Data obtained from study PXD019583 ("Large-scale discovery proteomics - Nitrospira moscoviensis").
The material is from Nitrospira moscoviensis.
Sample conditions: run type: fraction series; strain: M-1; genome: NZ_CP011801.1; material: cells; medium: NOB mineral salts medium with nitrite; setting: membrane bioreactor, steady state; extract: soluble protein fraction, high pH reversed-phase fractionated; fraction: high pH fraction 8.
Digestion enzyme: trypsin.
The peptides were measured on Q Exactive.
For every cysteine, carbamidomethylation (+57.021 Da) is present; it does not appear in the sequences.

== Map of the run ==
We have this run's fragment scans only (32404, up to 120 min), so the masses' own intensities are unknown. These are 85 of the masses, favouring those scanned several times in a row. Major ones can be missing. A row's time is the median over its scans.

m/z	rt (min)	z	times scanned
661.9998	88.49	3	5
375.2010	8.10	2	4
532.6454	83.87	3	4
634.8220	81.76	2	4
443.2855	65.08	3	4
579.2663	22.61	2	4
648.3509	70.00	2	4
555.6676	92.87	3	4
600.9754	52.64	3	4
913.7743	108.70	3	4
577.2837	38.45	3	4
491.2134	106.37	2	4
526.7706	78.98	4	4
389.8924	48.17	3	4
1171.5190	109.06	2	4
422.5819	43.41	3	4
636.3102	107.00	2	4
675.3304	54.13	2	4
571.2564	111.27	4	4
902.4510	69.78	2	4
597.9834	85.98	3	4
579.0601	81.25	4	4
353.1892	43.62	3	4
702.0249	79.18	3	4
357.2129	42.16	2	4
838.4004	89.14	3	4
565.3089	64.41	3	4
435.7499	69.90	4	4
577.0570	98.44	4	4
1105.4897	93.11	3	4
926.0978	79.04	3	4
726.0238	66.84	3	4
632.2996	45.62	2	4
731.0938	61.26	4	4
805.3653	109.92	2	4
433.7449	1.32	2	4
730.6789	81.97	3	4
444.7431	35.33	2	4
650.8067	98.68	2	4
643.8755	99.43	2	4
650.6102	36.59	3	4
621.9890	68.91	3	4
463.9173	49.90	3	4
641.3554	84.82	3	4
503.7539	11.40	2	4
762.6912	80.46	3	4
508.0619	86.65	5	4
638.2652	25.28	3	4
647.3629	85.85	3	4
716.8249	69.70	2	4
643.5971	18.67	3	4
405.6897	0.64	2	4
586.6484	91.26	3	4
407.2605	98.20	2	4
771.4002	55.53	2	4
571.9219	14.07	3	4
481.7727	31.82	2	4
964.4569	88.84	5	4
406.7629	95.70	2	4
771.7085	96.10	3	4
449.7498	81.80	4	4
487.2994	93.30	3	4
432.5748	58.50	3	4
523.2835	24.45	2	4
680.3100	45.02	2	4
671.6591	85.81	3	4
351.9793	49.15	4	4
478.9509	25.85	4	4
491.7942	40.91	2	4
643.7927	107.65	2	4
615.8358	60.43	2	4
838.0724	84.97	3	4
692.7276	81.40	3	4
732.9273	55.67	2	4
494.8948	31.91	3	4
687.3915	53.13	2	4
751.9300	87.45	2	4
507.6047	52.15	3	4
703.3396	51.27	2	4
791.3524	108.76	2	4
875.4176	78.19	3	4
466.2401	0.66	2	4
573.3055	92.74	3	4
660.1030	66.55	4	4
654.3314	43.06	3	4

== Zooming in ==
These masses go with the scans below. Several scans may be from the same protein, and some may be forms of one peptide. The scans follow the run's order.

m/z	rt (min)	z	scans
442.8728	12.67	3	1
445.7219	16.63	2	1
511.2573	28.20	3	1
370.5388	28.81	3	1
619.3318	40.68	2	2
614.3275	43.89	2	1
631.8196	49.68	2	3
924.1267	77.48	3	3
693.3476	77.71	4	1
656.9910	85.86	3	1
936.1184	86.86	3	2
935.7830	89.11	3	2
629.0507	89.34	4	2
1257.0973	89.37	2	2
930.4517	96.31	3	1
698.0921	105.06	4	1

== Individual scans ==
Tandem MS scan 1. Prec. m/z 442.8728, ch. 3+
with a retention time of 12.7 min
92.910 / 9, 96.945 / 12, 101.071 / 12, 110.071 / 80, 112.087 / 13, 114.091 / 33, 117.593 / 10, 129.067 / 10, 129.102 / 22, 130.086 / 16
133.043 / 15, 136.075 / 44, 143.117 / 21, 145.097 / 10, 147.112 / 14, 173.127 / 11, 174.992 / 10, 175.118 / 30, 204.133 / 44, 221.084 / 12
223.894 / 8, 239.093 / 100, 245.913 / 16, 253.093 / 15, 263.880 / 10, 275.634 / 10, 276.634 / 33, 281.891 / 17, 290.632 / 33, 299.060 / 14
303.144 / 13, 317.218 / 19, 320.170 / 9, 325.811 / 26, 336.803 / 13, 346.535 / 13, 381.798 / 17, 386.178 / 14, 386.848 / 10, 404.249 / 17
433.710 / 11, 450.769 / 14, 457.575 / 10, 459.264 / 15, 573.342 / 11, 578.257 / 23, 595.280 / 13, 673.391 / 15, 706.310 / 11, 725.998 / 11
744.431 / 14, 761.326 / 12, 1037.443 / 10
ID: YREEQGCSLGK
Match confidence: secure, 99%
Could also be: none close
Protein: Plastocyanin-like domain-containing protein (NITMOv2_3660, A0A0K2GHG0)
What each peak is: [(101.071, "Imm-Q"), (112.087, "Imm-R-17"), (129.102, "y1-18"), (130.086, "y1-17"), (133.043, "Imm-C(cam)"), (136.075, "Imm-Y"), (147.112, "y1"), (204.133, "y2"), (303.144, "b2-17"), (317.218, "y3"), (320.170, "b2"), (404.249, "y4"), (578.257, "b4"), (706.310, "b5")]
Probably co-isolated: RNDGHATINGLR (3+), giving y1 175.118, b3 386.178, y4 459.264, y6 673.391, y7 744.431

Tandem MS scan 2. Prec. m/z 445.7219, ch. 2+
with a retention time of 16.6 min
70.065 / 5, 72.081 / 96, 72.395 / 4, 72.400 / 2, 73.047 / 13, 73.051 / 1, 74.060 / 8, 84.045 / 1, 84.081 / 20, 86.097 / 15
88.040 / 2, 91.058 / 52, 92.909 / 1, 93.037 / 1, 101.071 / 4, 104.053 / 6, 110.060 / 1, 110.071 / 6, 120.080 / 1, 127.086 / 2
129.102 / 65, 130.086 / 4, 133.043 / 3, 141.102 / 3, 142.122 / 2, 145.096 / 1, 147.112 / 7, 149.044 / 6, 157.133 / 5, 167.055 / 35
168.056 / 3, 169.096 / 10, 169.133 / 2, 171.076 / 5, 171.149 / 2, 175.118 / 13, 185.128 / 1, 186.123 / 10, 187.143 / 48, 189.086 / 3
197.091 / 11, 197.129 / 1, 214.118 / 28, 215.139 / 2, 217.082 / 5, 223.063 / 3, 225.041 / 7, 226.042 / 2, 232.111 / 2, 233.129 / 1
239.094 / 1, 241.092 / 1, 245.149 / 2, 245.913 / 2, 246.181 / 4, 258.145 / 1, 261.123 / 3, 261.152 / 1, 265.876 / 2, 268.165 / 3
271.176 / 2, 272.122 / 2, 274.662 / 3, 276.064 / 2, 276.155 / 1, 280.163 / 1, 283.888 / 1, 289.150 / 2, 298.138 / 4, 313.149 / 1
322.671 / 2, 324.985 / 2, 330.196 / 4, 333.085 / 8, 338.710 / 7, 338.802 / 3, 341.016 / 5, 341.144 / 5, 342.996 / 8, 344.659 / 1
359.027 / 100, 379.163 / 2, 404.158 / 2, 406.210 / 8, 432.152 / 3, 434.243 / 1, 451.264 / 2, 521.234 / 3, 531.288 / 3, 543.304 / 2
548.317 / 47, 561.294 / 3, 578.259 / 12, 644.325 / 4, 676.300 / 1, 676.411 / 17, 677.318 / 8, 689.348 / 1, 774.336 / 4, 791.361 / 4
ID: VNVGDCVK
Match confidence: secure, 99%
Could also be: none close
Protein: Plastocyanin-like domain-containing protein (NITMOv2_3660, A0A0K2GHG0)
What each peak is: [(72.081, "Imm-V"), (84.081, "Imm-K-17"), (88.040, "Imm-D"), (129.102, "y1-18"), (130.086, "y1-17"), (133.043, "Imm-C(cam)"), (147.112, "y1"), (186.123, "a2"), (197.091, "b2-17"), (214.118, "b2"), (246.181, "y2"), (261.123, "y4^2"), (272.122, "int VGD"), (333.085, "int GDC"), (406.210, "y3"), (432.152, "int VGDC"), (521.234, "y4"), (578.259, "y5"), (677.318, "y6"), (774.336, "y7-17"), (791.361, "y7")]

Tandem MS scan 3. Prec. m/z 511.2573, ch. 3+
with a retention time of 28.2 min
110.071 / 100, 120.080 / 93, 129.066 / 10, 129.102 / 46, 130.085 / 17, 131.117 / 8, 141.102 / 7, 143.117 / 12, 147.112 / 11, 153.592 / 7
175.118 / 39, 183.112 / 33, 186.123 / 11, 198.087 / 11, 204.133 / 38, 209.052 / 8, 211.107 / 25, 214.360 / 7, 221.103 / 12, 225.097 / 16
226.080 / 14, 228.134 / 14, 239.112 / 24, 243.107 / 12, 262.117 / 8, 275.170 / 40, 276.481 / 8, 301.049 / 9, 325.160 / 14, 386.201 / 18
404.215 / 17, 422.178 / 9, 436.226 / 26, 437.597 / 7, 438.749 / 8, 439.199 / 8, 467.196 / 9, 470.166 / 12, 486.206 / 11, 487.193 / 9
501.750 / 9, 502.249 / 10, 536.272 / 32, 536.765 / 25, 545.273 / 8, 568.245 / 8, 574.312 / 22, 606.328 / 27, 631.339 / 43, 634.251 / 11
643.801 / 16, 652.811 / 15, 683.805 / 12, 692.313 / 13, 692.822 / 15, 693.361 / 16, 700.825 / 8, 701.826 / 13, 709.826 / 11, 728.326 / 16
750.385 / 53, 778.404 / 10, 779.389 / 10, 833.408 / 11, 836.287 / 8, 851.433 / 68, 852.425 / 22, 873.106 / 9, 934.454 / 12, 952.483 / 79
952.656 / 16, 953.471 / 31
ID: LNGGTHTTGSGLNFR
Match confidence: secure, 99%
Could also be: none close
Protein: Plastocyanin-like domain-containing protein (NITMOv2_3660, A0A0K2GHG0)
What each peak is: [(110.071, "Imm-H"), (120.080, "Imm-F"), (175.118, "y1"), (211.107, "b2-17"), (221.103, "int TH-18"), (228.134, "b2"), (239.112, "int TH"), (262.117, "int NF"), (436.226, "y3"), (536.272, "y10-18^2"), (536.765, "y10-17^2"), (545.273, "y10^2"), (606.328, "y5"), (652.811, "y13^2"), (693.361, "y6"), (700.825, "y14-18^2"), (750.385, "y7"), (851.433, "y8"), (952.483, "y9")]

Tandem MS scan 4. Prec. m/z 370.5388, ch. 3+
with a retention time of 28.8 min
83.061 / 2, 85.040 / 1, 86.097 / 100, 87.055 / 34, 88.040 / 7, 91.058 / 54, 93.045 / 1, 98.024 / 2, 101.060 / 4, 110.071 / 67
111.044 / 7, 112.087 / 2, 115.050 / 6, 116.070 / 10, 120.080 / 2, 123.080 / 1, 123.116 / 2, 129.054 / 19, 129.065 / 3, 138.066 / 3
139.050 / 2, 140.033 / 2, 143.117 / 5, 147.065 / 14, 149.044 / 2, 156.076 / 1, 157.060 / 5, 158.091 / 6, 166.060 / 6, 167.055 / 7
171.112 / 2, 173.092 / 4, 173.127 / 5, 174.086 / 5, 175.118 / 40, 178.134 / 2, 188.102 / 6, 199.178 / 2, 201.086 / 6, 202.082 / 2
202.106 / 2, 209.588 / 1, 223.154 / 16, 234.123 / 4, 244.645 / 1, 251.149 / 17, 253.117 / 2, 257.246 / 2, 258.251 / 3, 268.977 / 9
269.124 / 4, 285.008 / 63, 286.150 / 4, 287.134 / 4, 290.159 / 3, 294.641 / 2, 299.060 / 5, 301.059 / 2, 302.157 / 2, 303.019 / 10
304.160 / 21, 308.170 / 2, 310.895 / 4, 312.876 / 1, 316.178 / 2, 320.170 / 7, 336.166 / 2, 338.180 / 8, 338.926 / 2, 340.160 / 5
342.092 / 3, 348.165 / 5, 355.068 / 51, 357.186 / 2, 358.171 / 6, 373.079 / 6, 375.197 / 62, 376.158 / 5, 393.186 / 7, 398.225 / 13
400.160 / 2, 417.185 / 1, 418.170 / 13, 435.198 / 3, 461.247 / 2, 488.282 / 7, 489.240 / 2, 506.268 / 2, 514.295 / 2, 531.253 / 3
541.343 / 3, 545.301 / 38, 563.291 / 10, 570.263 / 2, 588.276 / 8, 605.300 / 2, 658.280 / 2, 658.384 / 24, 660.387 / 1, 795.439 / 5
ID: NSIHIGIAER
Match confidence: secure, 99%
Could also be: none close
Protein: Plastocyanin-like domain-containing protein (NITMOv2_3660, A0A0K2GHG0)
What each peak is: [(86.097, "Imm-L/I"), (87.055, "a1"), (110.071, "Imm-H"), (112.087, "Imm-R-17"), (143.117, "int IG-28"), (158.091, "y1-17"), (171.112, "int IG"), (173.092, "int AE-28"), (174.086, "a2"), (175.118, "y1"), (188.102, "y3^2"), (201.086, "int AE"), (202.082, "b2"), (223.154, "int IH-28"), (244.645, "y4^2"), (251.149, "int IH"), (286.150, "y2-18"), (287.134, "y2-17"), (304.160, "y2"), (308.170, "int HIG"), (320.170, "int SIH-18"), (338.180, "int SIH"), (357.186, "y3-18"), (358.171, "y3-17"), (375.197, "y3"), (398.225, "y7^2"), (435.198, "b4-17"), (488.282, "y4"), (545.301, "y5"), (605.300, "b6-17"), (658.384, "y6"), (795.439, "y7")]

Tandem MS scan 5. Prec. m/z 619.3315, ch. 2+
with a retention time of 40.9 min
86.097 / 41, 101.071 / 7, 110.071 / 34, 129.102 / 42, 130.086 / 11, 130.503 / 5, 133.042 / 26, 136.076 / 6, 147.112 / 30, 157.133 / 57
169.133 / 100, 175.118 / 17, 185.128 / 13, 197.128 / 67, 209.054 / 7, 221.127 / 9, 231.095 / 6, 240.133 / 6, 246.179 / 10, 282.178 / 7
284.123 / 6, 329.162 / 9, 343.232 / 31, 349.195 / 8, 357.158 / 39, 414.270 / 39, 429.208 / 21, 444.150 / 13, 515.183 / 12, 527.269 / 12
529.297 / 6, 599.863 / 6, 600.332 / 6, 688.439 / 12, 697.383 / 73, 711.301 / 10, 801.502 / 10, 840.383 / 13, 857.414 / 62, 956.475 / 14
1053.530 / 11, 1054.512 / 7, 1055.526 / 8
ID: ALPVCPADAPVK
Match confidence: secure, 99%
Could also be: none close
Protein: Plastocyanin-like domain-containing protein (NITMOv2_3660, A0A0K2GHG0)
What each peak is: [(86.097, "Imm-L/I"), (129.102, "y1-18"), (130.086, "y1-17"), (133.042, "Imm-C(cam)"), (147.112, "y1"), (157.133, "a2"), (169.133, "int PV-28"), (185.128, "b2"), (197.128, "int PV"), (246.179, "y2"), (282.178, "b3"), (284.123, "int PAD"), (343.232, "y3"), (349.195, "y7^2"), (357.158, "int PVC"), (414.270, "y4"), (429.208, "y8^2"), (444.150, "int CPAD"), (527.269, "y10^2"), (529.297, "y5"), (600.332, "y6"), (697.383, "y7"), (840.383, "y8-17"), (857.414, "y8"), (956.475, "y9"), (1053.530, "y10")]

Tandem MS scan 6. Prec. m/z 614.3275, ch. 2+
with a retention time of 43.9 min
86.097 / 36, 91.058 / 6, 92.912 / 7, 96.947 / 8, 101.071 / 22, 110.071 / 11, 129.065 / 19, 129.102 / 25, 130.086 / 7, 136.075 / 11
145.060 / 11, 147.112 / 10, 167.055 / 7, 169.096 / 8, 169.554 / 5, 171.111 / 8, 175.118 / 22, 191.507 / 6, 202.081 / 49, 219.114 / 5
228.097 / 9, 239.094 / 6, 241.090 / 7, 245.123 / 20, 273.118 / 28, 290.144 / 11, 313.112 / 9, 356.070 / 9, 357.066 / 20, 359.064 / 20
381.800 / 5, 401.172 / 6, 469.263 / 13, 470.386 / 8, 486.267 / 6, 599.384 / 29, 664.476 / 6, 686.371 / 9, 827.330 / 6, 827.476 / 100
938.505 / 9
ID: SGGAQPMPLTLR
Match confidence: secure, 99%
Could also be: none close
Protein: Plastocyanin-like domain-containing protein (NITMOv2_3660, A0A0K2GHG0)
What each peak is: [(86.097, "Imm-L/I"), (101.071, "Imm-Q"), (129.065, "int GA"), (145.060, "b2"), (175.118, "y1"), (202.081, "b3"), (245.123, "a4"), (273.118, "b4"), (401.172, "b5"), (469.263, "y8-18^2"), (599.384, "y5"), (827.476, "y7"), (938.505, "y8-17")]

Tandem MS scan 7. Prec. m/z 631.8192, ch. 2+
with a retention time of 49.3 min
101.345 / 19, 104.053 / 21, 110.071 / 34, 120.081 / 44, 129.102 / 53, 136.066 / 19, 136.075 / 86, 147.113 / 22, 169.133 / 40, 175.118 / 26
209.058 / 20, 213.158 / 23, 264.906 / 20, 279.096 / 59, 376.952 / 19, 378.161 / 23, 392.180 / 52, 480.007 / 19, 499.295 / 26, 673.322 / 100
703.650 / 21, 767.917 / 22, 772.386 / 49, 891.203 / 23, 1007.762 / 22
ID: YDLVVPEAGGSR
Match confidence: probable, 90%
Could also be: none close
Protein: Plastocyanin-like domain-containing protein (NITMOv2_3660, A0A0K2GHG0)
What each peak is: [(136.075, "Imm-Y"), (175.118, "y1"), (213.158, "int LV"), (279.096, "b2"), (392.180, "b3"), (673.322, "y7"), (772.386, "y8")]

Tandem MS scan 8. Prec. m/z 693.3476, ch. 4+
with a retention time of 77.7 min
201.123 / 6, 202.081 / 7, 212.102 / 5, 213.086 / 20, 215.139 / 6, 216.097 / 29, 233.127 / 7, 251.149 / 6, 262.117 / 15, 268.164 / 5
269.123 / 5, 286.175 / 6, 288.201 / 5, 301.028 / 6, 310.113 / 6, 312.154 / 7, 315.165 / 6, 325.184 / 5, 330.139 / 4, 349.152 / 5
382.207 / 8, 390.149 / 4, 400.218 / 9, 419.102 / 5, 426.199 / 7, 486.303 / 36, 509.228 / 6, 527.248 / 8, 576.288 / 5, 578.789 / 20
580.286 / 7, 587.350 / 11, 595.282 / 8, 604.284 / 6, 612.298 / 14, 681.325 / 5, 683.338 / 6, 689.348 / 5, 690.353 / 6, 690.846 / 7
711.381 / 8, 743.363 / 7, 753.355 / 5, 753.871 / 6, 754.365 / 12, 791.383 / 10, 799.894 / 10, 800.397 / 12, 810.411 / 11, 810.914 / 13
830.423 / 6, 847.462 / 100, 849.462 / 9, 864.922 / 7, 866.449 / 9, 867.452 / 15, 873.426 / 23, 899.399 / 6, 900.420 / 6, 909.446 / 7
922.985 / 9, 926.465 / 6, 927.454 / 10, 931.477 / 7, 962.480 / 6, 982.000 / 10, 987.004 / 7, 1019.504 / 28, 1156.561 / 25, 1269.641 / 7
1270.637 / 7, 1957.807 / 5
ID: LATNPDVSQVFNSQIHGDPYTPTLR
Match confidence: secure, 99%
Could also be: none close
Protein: Plastocyanin-like domain-containing protein (NITMOv2_3660, A0A0K2GHG0)
What each peak is: [(202.081, "int NS"), (212.102, "int NP"), (213.086, "int PD"), (215.139, "int TL"), (216.097, "int TN"), (251.149, "int IH"), (262.117, "int FN"), (268.164, "b3-18"), (286.175, "b3"), (288.201, "y2"), (310.113, "int HGD"), (312.154, "int PDV"), (315.165, "int VSQ"), (330.139, "int NSQ"), (349.152, "int FNS"), (382.207, "b4-18"), (400.218, "b4"), (426.199, "int NPDV"), (486.303, "y4"), (578.789, "y10^2"), (587.350, "y5"), (595.282, "b6-17"), (612.298, "b6"), (690.353, "y12-18^2"), (690.846, "y12-17^2"), (711.381, "b7"), (791.383, "y14-17^2"), (799.894, "y14^2"), (800.397, "y14^2 isotope"), (847.462, "y7"), (864.922, "y15-17^2"), (873.426, "y15^2"), (909.446, "b9-17"), (922.985, "y16^2"), (926.465, "b9"), (962.480, "y8"), (987.004, "y17^2"), (1019.504, "y9"), (1156.561, "y10"), (1269.641, "y11"), (1270.637, "y11 isotope")]

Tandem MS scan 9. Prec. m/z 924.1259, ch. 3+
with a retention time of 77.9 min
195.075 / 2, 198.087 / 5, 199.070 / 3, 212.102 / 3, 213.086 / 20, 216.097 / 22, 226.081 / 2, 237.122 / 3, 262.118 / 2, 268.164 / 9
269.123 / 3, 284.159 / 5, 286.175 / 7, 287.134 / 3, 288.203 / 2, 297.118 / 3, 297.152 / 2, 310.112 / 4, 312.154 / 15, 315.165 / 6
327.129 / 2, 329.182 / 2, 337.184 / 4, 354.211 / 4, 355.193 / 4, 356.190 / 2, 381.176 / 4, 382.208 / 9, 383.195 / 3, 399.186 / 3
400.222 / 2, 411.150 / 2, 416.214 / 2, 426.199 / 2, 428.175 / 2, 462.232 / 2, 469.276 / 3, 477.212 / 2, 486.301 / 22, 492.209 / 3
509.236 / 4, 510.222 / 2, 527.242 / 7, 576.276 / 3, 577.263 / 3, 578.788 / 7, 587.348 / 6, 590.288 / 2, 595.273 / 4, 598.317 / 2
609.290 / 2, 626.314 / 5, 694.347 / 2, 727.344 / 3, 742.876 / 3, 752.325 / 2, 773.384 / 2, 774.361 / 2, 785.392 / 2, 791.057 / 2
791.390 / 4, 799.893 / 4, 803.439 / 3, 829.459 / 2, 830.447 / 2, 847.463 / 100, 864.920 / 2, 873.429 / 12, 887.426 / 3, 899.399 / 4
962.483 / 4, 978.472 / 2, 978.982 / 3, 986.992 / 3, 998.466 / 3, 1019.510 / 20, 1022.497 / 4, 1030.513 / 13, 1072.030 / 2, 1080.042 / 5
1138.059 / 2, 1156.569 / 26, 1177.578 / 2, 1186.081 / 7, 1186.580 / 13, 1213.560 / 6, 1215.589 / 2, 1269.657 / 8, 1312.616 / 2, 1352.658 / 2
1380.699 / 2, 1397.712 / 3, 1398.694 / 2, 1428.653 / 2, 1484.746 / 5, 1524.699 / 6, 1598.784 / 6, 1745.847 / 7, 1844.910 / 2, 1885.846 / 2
The same neutral mass as scan 8, in a different charge state and at about the same time. Shared peaks include scan 8's y8, y9, y10, y10^2, y11, y14^2, y15^2 and y17^2.
ID: LATNPDVSQVFNSQIHGDPYTPTLR
Match confidence: secure, 99%
Could also be: none close
Protein: Plastocyanin-like domain-containing protein (NITMOv2_3660, A0A0K2GHG0)
What each peak is: [(198.087, "int TN-18"), (212.102, "int NP"), (213.086, "int PD"), (216.097, "int TN"), (262.118, "int FN"), (268.164, "b3-18"), (269.123, "int ATN-18"), (286.175, "b3"), (287.134, "int ATN"), (288.203, "y2"), (297.152, "int VSQ-18"), (310.112, "int HGD"), (312.154, "int PDV"), (315.165, "int VSQ"), (327.129, "int NPD"), (329.182, "int SQI"), (382.208, "b4-18"), (383.195, "b4-17"), (399.186, "int PDVS"), (426.199, "int NPDV"), (428.175, "int TNPD"), (462.232, "int SQVF"), (469.276, "y4-17"), (486.301, "y4"), (527.242, "int PDVSQ"), (578.788, "y10^2"), (587.348, "y5"), (595.273, "b6-17"), (626.314, "int PDVSQV"), (742.876, "y13^2"), (791.390, "y14-17^2"), (799.893, "y14^2"), (829.459, "y7-18"), (847.463, "y7"), (864.920, "y15-17^2"), (873.429, "y15^2"), (962.483, "y8"), (978.472, "y17-17^2"), (978.982, "y17-17^2 isotope"), (986.992, "y17^2"), (1019.510, "y9"), (1030.513, "y18^2"), (1080.042, "y19^2"), (1156.569, "y10"), (1177.578, "y21-17^2"), (1186.081, "y21^2"), (1186.580, "y21^2 isotope"), (1269.657, "y11"), (1397.712, "y12"), (1484.746, "y13"), (1598.784, "y14"), (1745.847, "y15"), (1844.910, "y16")]

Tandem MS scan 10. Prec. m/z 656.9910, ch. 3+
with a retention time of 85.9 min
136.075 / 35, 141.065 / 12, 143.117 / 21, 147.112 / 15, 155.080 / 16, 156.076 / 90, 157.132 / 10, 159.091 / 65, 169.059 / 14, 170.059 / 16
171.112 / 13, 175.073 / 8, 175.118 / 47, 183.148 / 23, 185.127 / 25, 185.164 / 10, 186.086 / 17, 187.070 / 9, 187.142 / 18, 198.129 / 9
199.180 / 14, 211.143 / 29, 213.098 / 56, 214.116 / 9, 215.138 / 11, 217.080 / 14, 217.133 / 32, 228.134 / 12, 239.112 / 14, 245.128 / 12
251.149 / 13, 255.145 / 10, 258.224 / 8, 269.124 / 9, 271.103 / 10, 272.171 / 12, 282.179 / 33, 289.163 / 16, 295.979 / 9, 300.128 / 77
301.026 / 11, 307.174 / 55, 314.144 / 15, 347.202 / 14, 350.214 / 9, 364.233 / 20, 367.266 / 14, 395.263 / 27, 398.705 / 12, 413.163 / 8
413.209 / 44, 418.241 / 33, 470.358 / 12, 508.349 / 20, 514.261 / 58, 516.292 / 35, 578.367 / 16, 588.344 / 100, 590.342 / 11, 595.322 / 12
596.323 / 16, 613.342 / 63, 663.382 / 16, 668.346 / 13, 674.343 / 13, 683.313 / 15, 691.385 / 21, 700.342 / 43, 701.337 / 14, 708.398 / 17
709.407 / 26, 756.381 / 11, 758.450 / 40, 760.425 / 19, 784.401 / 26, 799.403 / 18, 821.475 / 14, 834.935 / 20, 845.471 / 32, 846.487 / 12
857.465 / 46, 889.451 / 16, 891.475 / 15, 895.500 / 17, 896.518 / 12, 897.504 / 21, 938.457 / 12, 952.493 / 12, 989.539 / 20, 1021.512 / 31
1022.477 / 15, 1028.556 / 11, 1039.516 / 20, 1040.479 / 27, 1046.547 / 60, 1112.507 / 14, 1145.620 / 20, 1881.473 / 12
ID: LLHTLMNESMVWTLSGH
Match confidence: secure, 99%
Could also be: none close
Protein: Plastocyanin-like domain-containing protein (NITMOv2_3660, A0A0K2GHG0)
What each peak is: [(156.076, "y1"), (159.091, "Imm-W"), (199.180, "a2"), (213.098, "y2"), (300.128, "y3"), (364.233, "b3"), (413.209, "y4"), (514.261, "y5"), (578.367, "b5"), (691.385, "b6-18"), (700.342, "y6"), (709.407, "b6"), (799.403, "y7"), (952.493, "b8"), (1021.512, "b9-18"), (1039.516, "b9")]

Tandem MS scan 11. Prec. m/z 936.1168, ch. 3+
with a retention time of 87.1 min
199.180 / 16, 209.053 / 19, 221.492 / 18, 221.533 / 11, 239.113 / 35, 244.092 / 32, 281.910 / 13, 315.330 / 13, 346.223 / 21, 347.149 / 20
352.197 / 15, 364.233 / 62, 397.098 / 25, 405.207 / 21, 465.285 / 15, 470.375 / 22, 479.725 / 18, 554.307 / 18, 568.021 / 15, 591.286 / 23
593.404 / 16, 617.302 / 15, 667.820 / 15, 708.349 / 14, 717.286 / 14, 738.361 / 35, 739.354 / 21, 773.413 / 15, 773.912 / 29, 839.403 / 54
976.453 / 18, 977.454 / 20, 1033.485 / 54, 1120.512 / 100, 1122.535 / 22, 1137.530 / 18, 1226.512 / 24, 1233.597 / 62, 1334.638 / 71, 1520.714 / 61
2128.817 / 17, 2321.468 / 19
ID: LLHTLM(ox)NESMVWTLSGHTFWTER isolated at M+1
Match confidence: favoured, 65%
Could also be: LLHTLMNESM(ox)VWTLSGHTFWTER isolated at M+1 (outside chance, 30%)
The fragments leave the site open.
Protein: Plastocyanin-like domain-containing protein (NITMOv2_3660, A0A0K2GHG0)
What each peak is under the best match: [(199.180, "a2"), (239.113, "int HT"), (244.092, "int NE"), (346.223, "b3-18"), (352.197, "int LHT"), (364.233, "b3"), (405.207, "y3"), (465.285, "b4"), (479.725, "y7-18^2"), (591.286, "y4"), (617.302, "y10^2"), (667.820, "y11^2"), (738.361, "y5"), (839.403, "y6"), (976.453, "y7"), (977.454, "y7 isotope"), (1033.485, "y8"), (1120.512, "y9"), (1233.597, "y10"), (1334.638, "y11"), (1520.714, "y12")]

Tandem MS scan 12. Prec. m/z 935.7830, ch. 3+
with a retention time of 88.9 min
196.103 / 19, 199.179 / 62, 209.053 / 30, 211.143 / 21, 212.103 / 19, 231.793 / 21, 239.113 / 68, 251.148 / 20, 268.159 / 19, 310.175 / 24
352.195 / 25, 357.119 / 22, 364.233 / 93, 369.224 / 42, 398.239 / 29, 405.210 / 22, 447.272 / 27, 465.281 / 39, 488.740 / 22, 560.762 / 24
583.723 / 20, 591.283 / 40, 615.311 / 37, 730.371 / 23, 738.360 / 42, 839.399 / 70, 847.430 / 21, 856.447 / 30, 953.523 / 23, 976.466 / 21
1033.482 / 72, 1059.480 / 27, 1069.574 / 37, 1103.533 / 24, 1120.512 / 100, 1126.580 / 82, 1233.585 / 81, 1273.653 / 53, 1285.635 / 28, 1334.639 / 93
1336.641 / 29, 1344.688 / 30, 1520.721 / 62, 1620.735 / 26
ID: LLHTLM(ox)NESMVWTLSGHTFWTER
Match confidence: uncertain, 55%
Could also be: LLHTLMNESM(ox)VWTLSGHTFWTER (uncertain, 40%)
The fragments leave the site open.
Protein: Plastocyanin-like domain-containing protein (NITMOv2_3660, A0A0K2GHG0)
What each peak is under the best match: [(199.179, "a2"), (239.113, "int HT"), (251.148, "int LH"), (352.195, "int LHT"), (364.233, "b3"), (405.210, "y3"), (447.272, "b4-18"), (465.281, "b4"), (488.740, "y7^2"), (560.762, "y9^2"), (591.283, "y4"), (738.360, "y5"), (839.399, "y6"), (976.466, "y7"), (1033.482, "y8"), (1120.512, "y9"), (1233.585, "y10"), (1285.635, "b11"), (1334.639, "y11"), (1520.721, "y12")]

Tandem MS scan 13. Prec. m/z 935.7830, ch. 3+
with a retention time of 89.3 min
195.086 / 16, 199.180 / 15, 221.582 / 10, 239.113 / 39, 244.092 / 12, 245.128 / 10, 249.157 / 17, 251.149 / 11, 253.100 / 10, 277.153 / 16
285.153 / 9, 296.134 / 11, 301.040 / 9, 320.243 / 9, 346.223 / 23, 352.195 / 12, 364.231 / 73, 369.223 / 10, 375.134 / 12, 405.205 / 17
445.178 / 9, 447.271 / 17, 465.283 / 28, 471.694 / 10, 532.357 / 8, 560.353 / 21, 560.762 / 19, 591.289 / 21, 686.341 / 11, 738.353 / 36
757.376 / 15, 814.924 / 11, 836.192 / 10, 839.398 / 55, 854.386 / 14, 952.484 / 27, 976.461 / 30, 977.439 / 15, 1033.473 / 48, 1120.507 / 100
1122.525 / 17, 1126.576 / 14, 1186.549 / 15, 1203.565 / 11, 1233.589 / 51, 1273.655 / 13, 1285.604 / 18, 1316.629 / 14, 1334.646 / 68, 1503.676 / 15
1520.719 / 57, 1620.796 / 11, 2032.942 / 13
ID: LLHTLMNESM(ox)VWTLSGHTFWTER
Match confidence: probable, 85%
Could also be: LLHTLM(ox)NESMVWTLSGHTFWTER (outside chance, 10%)
The fragments leave the site open.
Protein: Plastocyanin-like domain-containing protein (NITMOv2_3660, A0A0K2GHG0)
What each peak is under the best match: [(195.086, "int GH"), (199.180, "a2"), (239.113, "int HT"), (244.092, "int NE"), (245.128, "int LM"), (251.149, "int LH"), (296.134, "int GHT"), (346.223, "b3-18"), (352.195, "int LHT"), (364.231, "b3"), (405.205, "y3"), (447.271, "b4-18"), (465.283, "b4"), (560.353, "b5-18"), (560.762, "y9^2"), (591.289, "y4"), (738.353, "y5"), (839.398, "y6"), (952.484, "b8"), (976.461, "y7"), (1033.473, "y8"), (1120.507, "y9"), (1186.549, "b10"), (1233.589, "y10"), (1285.604, "b11"), (1316.629, "y11-18"), (1334.646, "y11"), (1503.676, "y12-17"), (1520.719, "y12"), (2032.942, "y17-64")]

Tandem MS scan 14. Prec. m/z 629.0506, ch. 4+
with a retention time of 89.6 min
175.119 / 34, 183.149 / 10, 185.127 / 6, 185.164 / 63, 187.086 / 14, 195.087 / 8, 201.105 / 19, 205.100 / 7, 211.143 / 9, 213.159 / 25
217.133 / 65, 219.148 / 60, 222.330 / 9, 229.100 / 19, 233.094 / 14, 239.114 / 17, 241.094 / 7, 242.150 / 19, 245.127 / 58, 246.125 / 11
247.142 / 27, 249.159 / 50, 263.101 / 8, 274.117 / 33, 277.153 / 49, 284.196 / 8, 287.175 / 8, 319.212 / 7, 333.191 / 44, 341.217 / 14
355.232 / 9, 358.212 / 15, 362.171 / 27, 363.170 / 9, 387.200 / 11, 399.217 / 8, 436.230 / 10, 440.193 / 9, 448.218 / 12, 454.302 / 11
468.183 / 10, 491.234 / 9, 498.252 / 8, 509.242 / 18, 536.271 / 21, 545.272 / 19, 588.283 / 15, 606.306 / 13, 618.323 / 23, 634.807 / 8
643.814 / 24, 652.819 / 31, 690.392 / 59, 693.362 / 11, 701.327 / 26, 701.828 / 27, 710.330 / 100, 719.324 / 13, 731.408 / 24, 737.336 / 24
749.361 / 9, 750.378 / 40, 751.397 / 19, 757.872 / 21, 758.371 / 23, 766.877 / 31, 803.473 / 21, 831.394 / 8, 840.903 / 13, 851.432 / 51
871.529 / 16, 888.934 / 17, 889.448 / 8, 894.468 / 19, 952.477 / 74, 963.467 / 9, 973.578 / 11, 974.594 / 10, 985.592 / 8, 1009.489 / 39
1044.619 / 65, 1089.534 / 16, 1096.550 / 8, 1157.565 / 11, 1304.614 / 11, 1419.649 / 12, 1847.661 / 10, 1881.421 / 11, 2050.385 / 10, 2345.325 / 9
Against scan 3, this peptide measures about 981.42 Da heavier. Shared peaks include scan 3's y1, y3, y6, y7, y8, y9, y10^2 and y13^2.
ID: LYMTPMPFLN(deam)GGTHTTGSGLNFR
Match confidence: secure, 99%
Could also be: none close
Protein: Plastocyanin-like domain-containing protein (NITMOv2_3660, A0A0K2GHG0)
What each peak is: [(175.119, "y1"), (201.105, "int PM-28"), (205.100, "int MT-28"), (217.133, "int PF-28"), (229.100, "int PM"), (233.094, "int MT"), (239.114, "int TH"), (245.127, "int PF"), (249.159, "a2"), (277.153, "b2"), (358.212, "int PFL"), (436.230, "y3"), (491.234, "b4-18"), (509.242, "b4"), (536.271, "y10-18^2"), (545.272, "y10^2"), (588.283, "b5-18"), (606.306, "b5"), (643.814, "y13-18^2"), (652.819, "y13^2"), (693.362, "y6"), (701.327, "y14-18^2"), (701.828, "y14-17^2"), (710.330, "y14^2"), (719.324, "b6-18"), (737.336, "b6"), (750.378, "y7"), (757.872, "y15-18^2"), (758.371, "y15-17^2"), (766.877, "y15^2"), (831.394, "y16-18^2"), (851.432, "y8"), (888.934, "y17^2"), (952.477, "y9"), (1089.534, "y10"), (1304.614, "y13"), (1419.649, "y14")]

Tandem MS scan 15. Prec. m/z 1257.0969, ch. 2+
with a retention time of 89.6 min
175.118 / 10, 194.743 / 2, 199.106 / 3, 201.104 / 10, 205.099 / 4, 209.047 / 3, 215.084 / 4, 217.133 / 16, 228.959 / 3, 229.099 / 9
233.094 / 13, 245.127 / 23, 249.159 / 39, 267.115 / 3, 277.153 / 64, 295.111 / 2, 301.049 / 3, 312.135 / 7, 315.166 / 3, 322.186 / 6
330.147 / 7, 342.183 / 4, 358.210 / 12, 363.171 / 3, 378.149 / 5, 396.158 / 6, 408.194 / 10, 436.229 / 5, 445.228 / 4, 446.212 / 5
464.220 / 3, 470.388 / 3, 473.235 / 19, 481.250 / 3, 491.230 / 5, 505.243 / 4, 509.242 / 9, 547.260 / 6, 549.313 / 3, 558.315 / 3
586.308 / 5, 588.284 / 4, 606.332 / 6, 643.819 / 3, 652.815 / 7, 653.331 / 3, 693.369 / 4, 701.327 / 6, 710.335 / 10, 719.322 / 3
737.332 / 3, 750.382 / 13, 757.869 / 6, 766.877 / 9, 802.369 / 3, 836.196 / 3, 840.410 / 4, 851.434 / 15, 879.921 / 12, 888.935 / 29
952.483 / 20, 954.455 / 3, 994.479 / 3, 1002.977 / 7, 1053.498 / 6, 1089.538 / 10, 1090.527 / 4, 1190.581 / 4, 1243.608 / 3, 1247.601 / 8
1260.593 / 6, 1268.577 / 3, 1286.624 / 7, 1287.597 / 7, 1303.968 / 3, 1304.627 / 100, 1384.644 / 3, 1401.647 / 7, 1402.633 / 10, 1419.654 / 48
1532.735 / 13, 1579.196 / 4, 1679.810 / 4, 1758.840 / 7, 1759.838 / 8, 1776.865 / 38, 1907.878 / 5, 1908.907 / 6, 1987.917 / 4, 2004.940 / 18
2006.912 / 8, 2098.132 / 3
Same neutral mass as scan 14, in a different charge state and at about the same time. Recurring here: scan 14's y9, y10, y13, y13^2, y14, y14^2, y15^2 and y17^2.
ID: LYMTPMPFLN(deam)GGTHTTGSGLNFR
Match confidence: secure, 99%
Could also be: none close
Protein: Plastocyanin-like domain-containing protein (NITMOv2_3660, A0A0K2GHG0)
What each peak is: [(175.118, "y1"), (199.106, "int TP"), (201.104, "int PM-28"), (205.099, "int MT-28"), (215.084, "int MT-18"), (217.133, "int PF-28"), (229.099, "int PM"), (233.094, "int MT"), (245.127, "int PF"), (249.159, "a2"), (267.115, "int YM-28"), (277.153, "b2"), (295.111, "int YM"), (312.135, "int MTP-18"), (315.166, "int GSGL"), (322.186, "y2"), (330.147, "int MTP"), (358.210, "int PFL"), (378.149, "int YMT-18"), (396.158, "int YMT"), (408.194, "b3"), (436.229, "y3"), (473.235, "int PFLN(deam)"), (491.230, "b4-18"), (509.242, "b4"), (549.313, "y4"), (586.308, "int PMPFL"), (588.284, "b5-18"), (606.332, "y5"), (643.819, "y13-18^2"), (652.815, "y13^2"), (693.369, "y6"), (701.327, "y14-18^2"), (710.335, "y14^2"), (719.322, "b6-18"), (737.332, "b6"), (750.382, "y7"), (757.869, "y15-18^2"), (766.877, "y15^2"), (840.410, "y16^2"), (851.434, "y8"), (879.921, "y17-18^2"), (888.935, "y17^2"), (952.483, "y9"), (994.479, "y19-17^2"), (1002.977, "y19^2"), (1053.498, "y20^2"), (1089.538, "y10"), (1190.581, "y11"), (1247.601, "y12"), (1286.624, "y13-18"), (1287.597, "y13-17"), (1304.627, "y13"), (1401.647, "y14-18"), (1402.633, "y14-17"), (1419.654, "y14"), (1532.735, "y15"), (1679.810, "y16"), (1758.840, "y17-18"), (1759.838, "y17-17"), (1776.865, "y17"), (1907.878, "b18"), (1987.917, "y19-17"), (2004.940, "y19")]

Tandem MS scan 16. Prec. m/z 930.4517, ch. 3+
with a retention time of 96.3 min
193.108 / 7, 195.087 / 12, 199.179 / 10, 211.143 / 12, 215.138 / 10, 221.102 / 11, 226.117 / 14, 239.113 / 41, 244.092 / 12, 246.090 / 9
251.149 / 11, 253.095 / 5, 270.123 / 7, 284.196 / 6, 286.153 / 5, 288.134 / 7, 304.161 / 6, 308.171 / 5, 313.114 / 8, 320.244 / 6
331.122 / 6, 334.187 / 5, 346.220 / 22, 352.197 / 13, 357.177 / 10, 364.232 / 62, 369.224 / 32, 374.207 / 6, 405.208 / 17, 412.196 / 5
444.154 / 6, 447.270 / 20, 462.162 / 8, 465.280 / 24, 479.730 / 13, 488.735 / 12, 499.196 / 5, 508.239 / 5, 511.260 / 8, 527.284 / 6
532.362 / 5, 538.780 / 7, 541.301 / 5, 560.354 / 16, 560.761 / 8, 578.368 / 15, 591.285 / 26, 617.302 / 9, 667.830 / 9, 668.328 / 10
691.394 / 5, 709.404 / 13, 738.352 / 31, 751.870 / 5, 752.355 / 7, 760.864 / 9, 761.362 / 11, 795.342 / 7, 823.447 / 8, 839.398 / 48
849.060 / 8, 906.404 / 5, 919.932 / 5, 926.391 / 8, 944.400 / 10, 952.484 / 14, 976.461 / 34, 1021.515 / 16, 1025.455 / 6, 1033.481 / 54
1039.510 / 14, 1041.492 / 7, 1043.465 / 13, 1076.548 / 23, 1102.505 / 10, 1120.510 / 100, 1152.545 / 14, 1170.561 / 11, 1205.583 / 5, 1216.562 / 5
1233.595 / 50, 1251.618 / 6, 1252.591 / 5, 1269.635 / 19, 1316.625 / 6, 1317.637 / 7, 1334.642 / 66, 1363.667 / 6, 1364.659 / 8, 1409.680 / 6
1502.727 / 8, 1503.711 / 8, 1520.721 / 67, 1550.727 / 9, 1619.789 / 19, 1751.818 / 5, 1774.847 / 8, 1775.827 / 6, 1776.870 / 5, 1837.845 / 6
Against scan 13, the neutral mass is about 15.99 Da lighter. Shared peaks include that scan's y6, y7, y8, y9, y9^2, y10, y11 and y12. Shifted by that mass: that scan's b10 to 1170.561, b11 to 1269.635.
ID: LLHTLMNESMVWTLSGHTFWTER
Match confidence: secure, 99%
Could also be: none close
Protein: Plastocyanin-like domain-containing protein (NITMOv2_3660, A0A0K2GHG0)
What each peak is: [(195.087, "int GH"), (199.179, "a2"), (215.138, "int TL"), (221.102, "int HT-18"), (239.113, "int HT"), (244.092, "int NE"), (246.090, "int MN"), (251.149, "int LH"), (270.123, "int WT-18"), (286.153, "y2-18"), (288.134, "int WT"), (304.161, "y2"), (313.114, "int NES-18"), (331.122, "int NES"), (334.187, "int LHT-18"), (346.220, "b3-18"), (352.197, "int LHT"), (364.232, "b3"), (405.208, "y3"), (447.270, "b4-18"), (462.162, "int MNES"), (465.280, "b4"), (479.730, "y7-18^2"), (488.735, "y7^2"), (508.239, "y8-18^2"), (511.260, "b9-18^2"), (560.354, "b5-18"), (560.761, "y9^2"), (578.368, "b5"), (591.285, "y4"), (617.302, "y10^2"), (667.830, "y11^2"), (668.328, "y11^2 isotope"), (691.394, "b6-18"), (709.404, "b6"), (738.352, "y5"), (752.355, "y12-17^2"), (760.864, "y12^2"), (761.362, "y12^2 isotope"), (823.447, "b7"), (839.398, "y6"), (952.484, "b8"), (976.461, "y7"), (1021.515, "b9-18"), (1033.481, "y8"), (1039.510, "b9"), (1102.505, "y9-18"), (1120.510, "y9"), (1152.545, "b10-18"), (1170.561, "b10"), (1216.562, "y10-17"), (1233.595, "y10"), (1251.618, "b11-18"), (1252.591, "b11-17"), (1269.635, "b11"), (1316.625, "y11-18"), (1317.637, "y11-18 isotope"), (1334.642, "y11"), (1520.721, "y12"), (1619.789, "y13"), (1837.845, "y15")]

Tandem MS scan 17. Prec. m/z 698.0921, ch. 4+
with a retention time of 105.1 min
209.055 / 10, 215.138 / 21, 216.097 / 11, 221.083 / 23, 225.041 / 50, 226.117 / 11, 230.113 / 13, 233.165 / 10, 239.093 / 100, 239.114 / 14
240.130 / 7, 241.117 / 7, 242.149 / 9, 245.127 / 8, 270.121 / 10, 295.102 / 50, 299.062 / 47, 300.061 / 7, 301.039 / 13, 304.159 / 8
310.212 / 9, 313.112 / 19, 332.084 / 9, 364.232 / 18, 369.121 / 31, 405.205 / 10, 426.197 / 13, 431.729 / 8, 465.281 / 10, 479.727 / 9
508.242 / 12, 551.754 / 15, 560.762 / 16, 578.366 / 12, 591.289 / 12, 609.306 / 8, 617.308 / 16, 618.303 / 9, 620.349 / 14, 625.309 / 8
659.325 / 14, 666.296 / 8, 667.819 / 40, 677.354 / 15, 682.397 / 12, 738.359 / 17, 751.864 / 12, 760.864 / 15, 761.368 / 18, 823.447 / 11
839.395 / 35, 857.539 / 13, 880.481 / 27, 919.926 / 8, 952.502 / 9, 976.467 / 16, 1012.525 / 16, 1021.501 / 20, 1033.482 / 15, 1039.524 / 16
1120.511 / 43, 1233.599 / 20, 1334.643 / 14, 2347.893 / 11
Same neutral mass as scan 16, in a different charge state, but 9 min later. Recurring here: scan 16's y8, y9, y9^2, y10, y10^2, y11, y11^2 and y12^2.
ID: LLHTLMNESMVWTLSGHTFWTER
Match confidence: secure, 99%
Could also be: none close
Protein: Plastocyanin-like domain-containing protein (NITMOv2_3660, A0A0K2GHG0)
What each peak is: [(304.159, "y2"), (364.232, "b3"), (405.205, "y3"), (465.281, "b4"), (479.727, "y7-18^2"), (508.242, "y8-18^2"), (551.754, "y9-18^2"), (560.762, "y9^2"), (578.366, "b5"), (591.289, "y4"), (617.308, "y10^2"), (659.325, "y11-17^2"), (667.819, "y11^2"), (738.359, "y5"), (751.864, "y12-18^2"), (760.864, "y12^2"), (761.368, "y12^2 isotope"), (823.447, "b7"), (839.395, "y6"), (952.502, "b8"), (976.467, "y7"), (1021.501, "b9-18"), (1033.482, "y8"), (1039.524, "b9"), (1120.511, "y9"), (1233.599, "y10"), (1334.643, "y11")]

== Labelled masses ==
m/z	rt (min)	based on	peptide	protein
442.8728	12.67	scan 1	YREEQGCSLGK	Plastocyanin-like domain-containing protein (A0A0K2GHG0)
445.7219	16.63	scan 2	VNVGDCVK	Plastocyanin-like domain-containing protein (A0A0K2GHG0)
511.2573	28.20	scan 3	LNGGTHTTGSGLNFR	Plastocyanin-like domain-containing protein (A0A0K2GHG0)
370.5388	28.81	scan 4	NSIHIGIAER	Plastocyanin-like domain-containing protein (A0A0K2GHG0)
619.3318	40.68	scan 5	ALPVCPADAPVK	Plastocyanin-like domain-containing protein (A0A0K2GHG0)
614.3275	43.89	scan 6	SGGAQPMPLTLR	Plastocyanin-like domain-containing protein (A0A0K2GHG0)
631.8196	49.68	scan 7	YDLVVPEAGGSR	Plastocyanin-like domain-containing protein (A0A0K2GHG0)
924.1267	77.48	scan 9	LATNPDVSQVFNSQIHGDPYTPTLR	Plastocyanin-like domain-containing protein (A0A0K2GHG0)
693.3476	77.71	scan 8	LATNPDVSQVFNSQIHGDPYTPTLR	Plastocyanin-like domain-containing protein (A0A0K2GHG0)
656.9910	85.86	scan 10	LLHTLMNESMVWTLSGH	Plastocyanin-like domain-containing protein (A0A0K2GHG0)
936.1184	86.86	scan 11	LLHTLM(ox)NESMVWTLSGHTFWTER isolated at M+1 (site uncertain)	Plastocyanin-like domain-containing protein (A0A0K2GHG0)
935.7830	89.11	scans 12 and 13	LLHTLMNESM(ox)VWTLSGHTFWTER (site uncertain)	Plastocyanin-like domain-containing protein (A0A0K2GHG0)
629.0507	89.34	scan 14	LYMTPMPFLN(deam)GGTHTTGSGLNFR	Plastocyanin-like domain-containing protein (A0A0K2GHG0)
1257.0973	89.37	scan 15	LYMTPMPFLN(deam)GGTHTTGSGLNFR	Plastocyanin-like domain-containing protein (A0A0K2GHG0)
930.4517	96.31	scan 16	LLHTLMNESMVWTLSGHTFWTER	Plastocyanin-like domain-containing protein (A0A0K2GHG0)
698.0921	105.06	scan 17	LLHTLMNESMVWTLSGHTFWTER	Plastocyanin-like domain-containing protein (A0A0K2GHG0)

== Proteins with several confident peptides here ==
- Scans 1, 2, 3, 4, 5, 6, 7, 8, 9, 10, 11, 12, 13, 14, 15, 16 and 17: 11 peptides of Plastocyanin-like domain-containing protein (NITMOv2_3660, A0A0K2GHG0). These scans cover residues 1050-1072, 1080-1104, 1115-1137, 1146-1167, 1217-1228, 1278-1297 and 1461-1471 of its 1614 residues.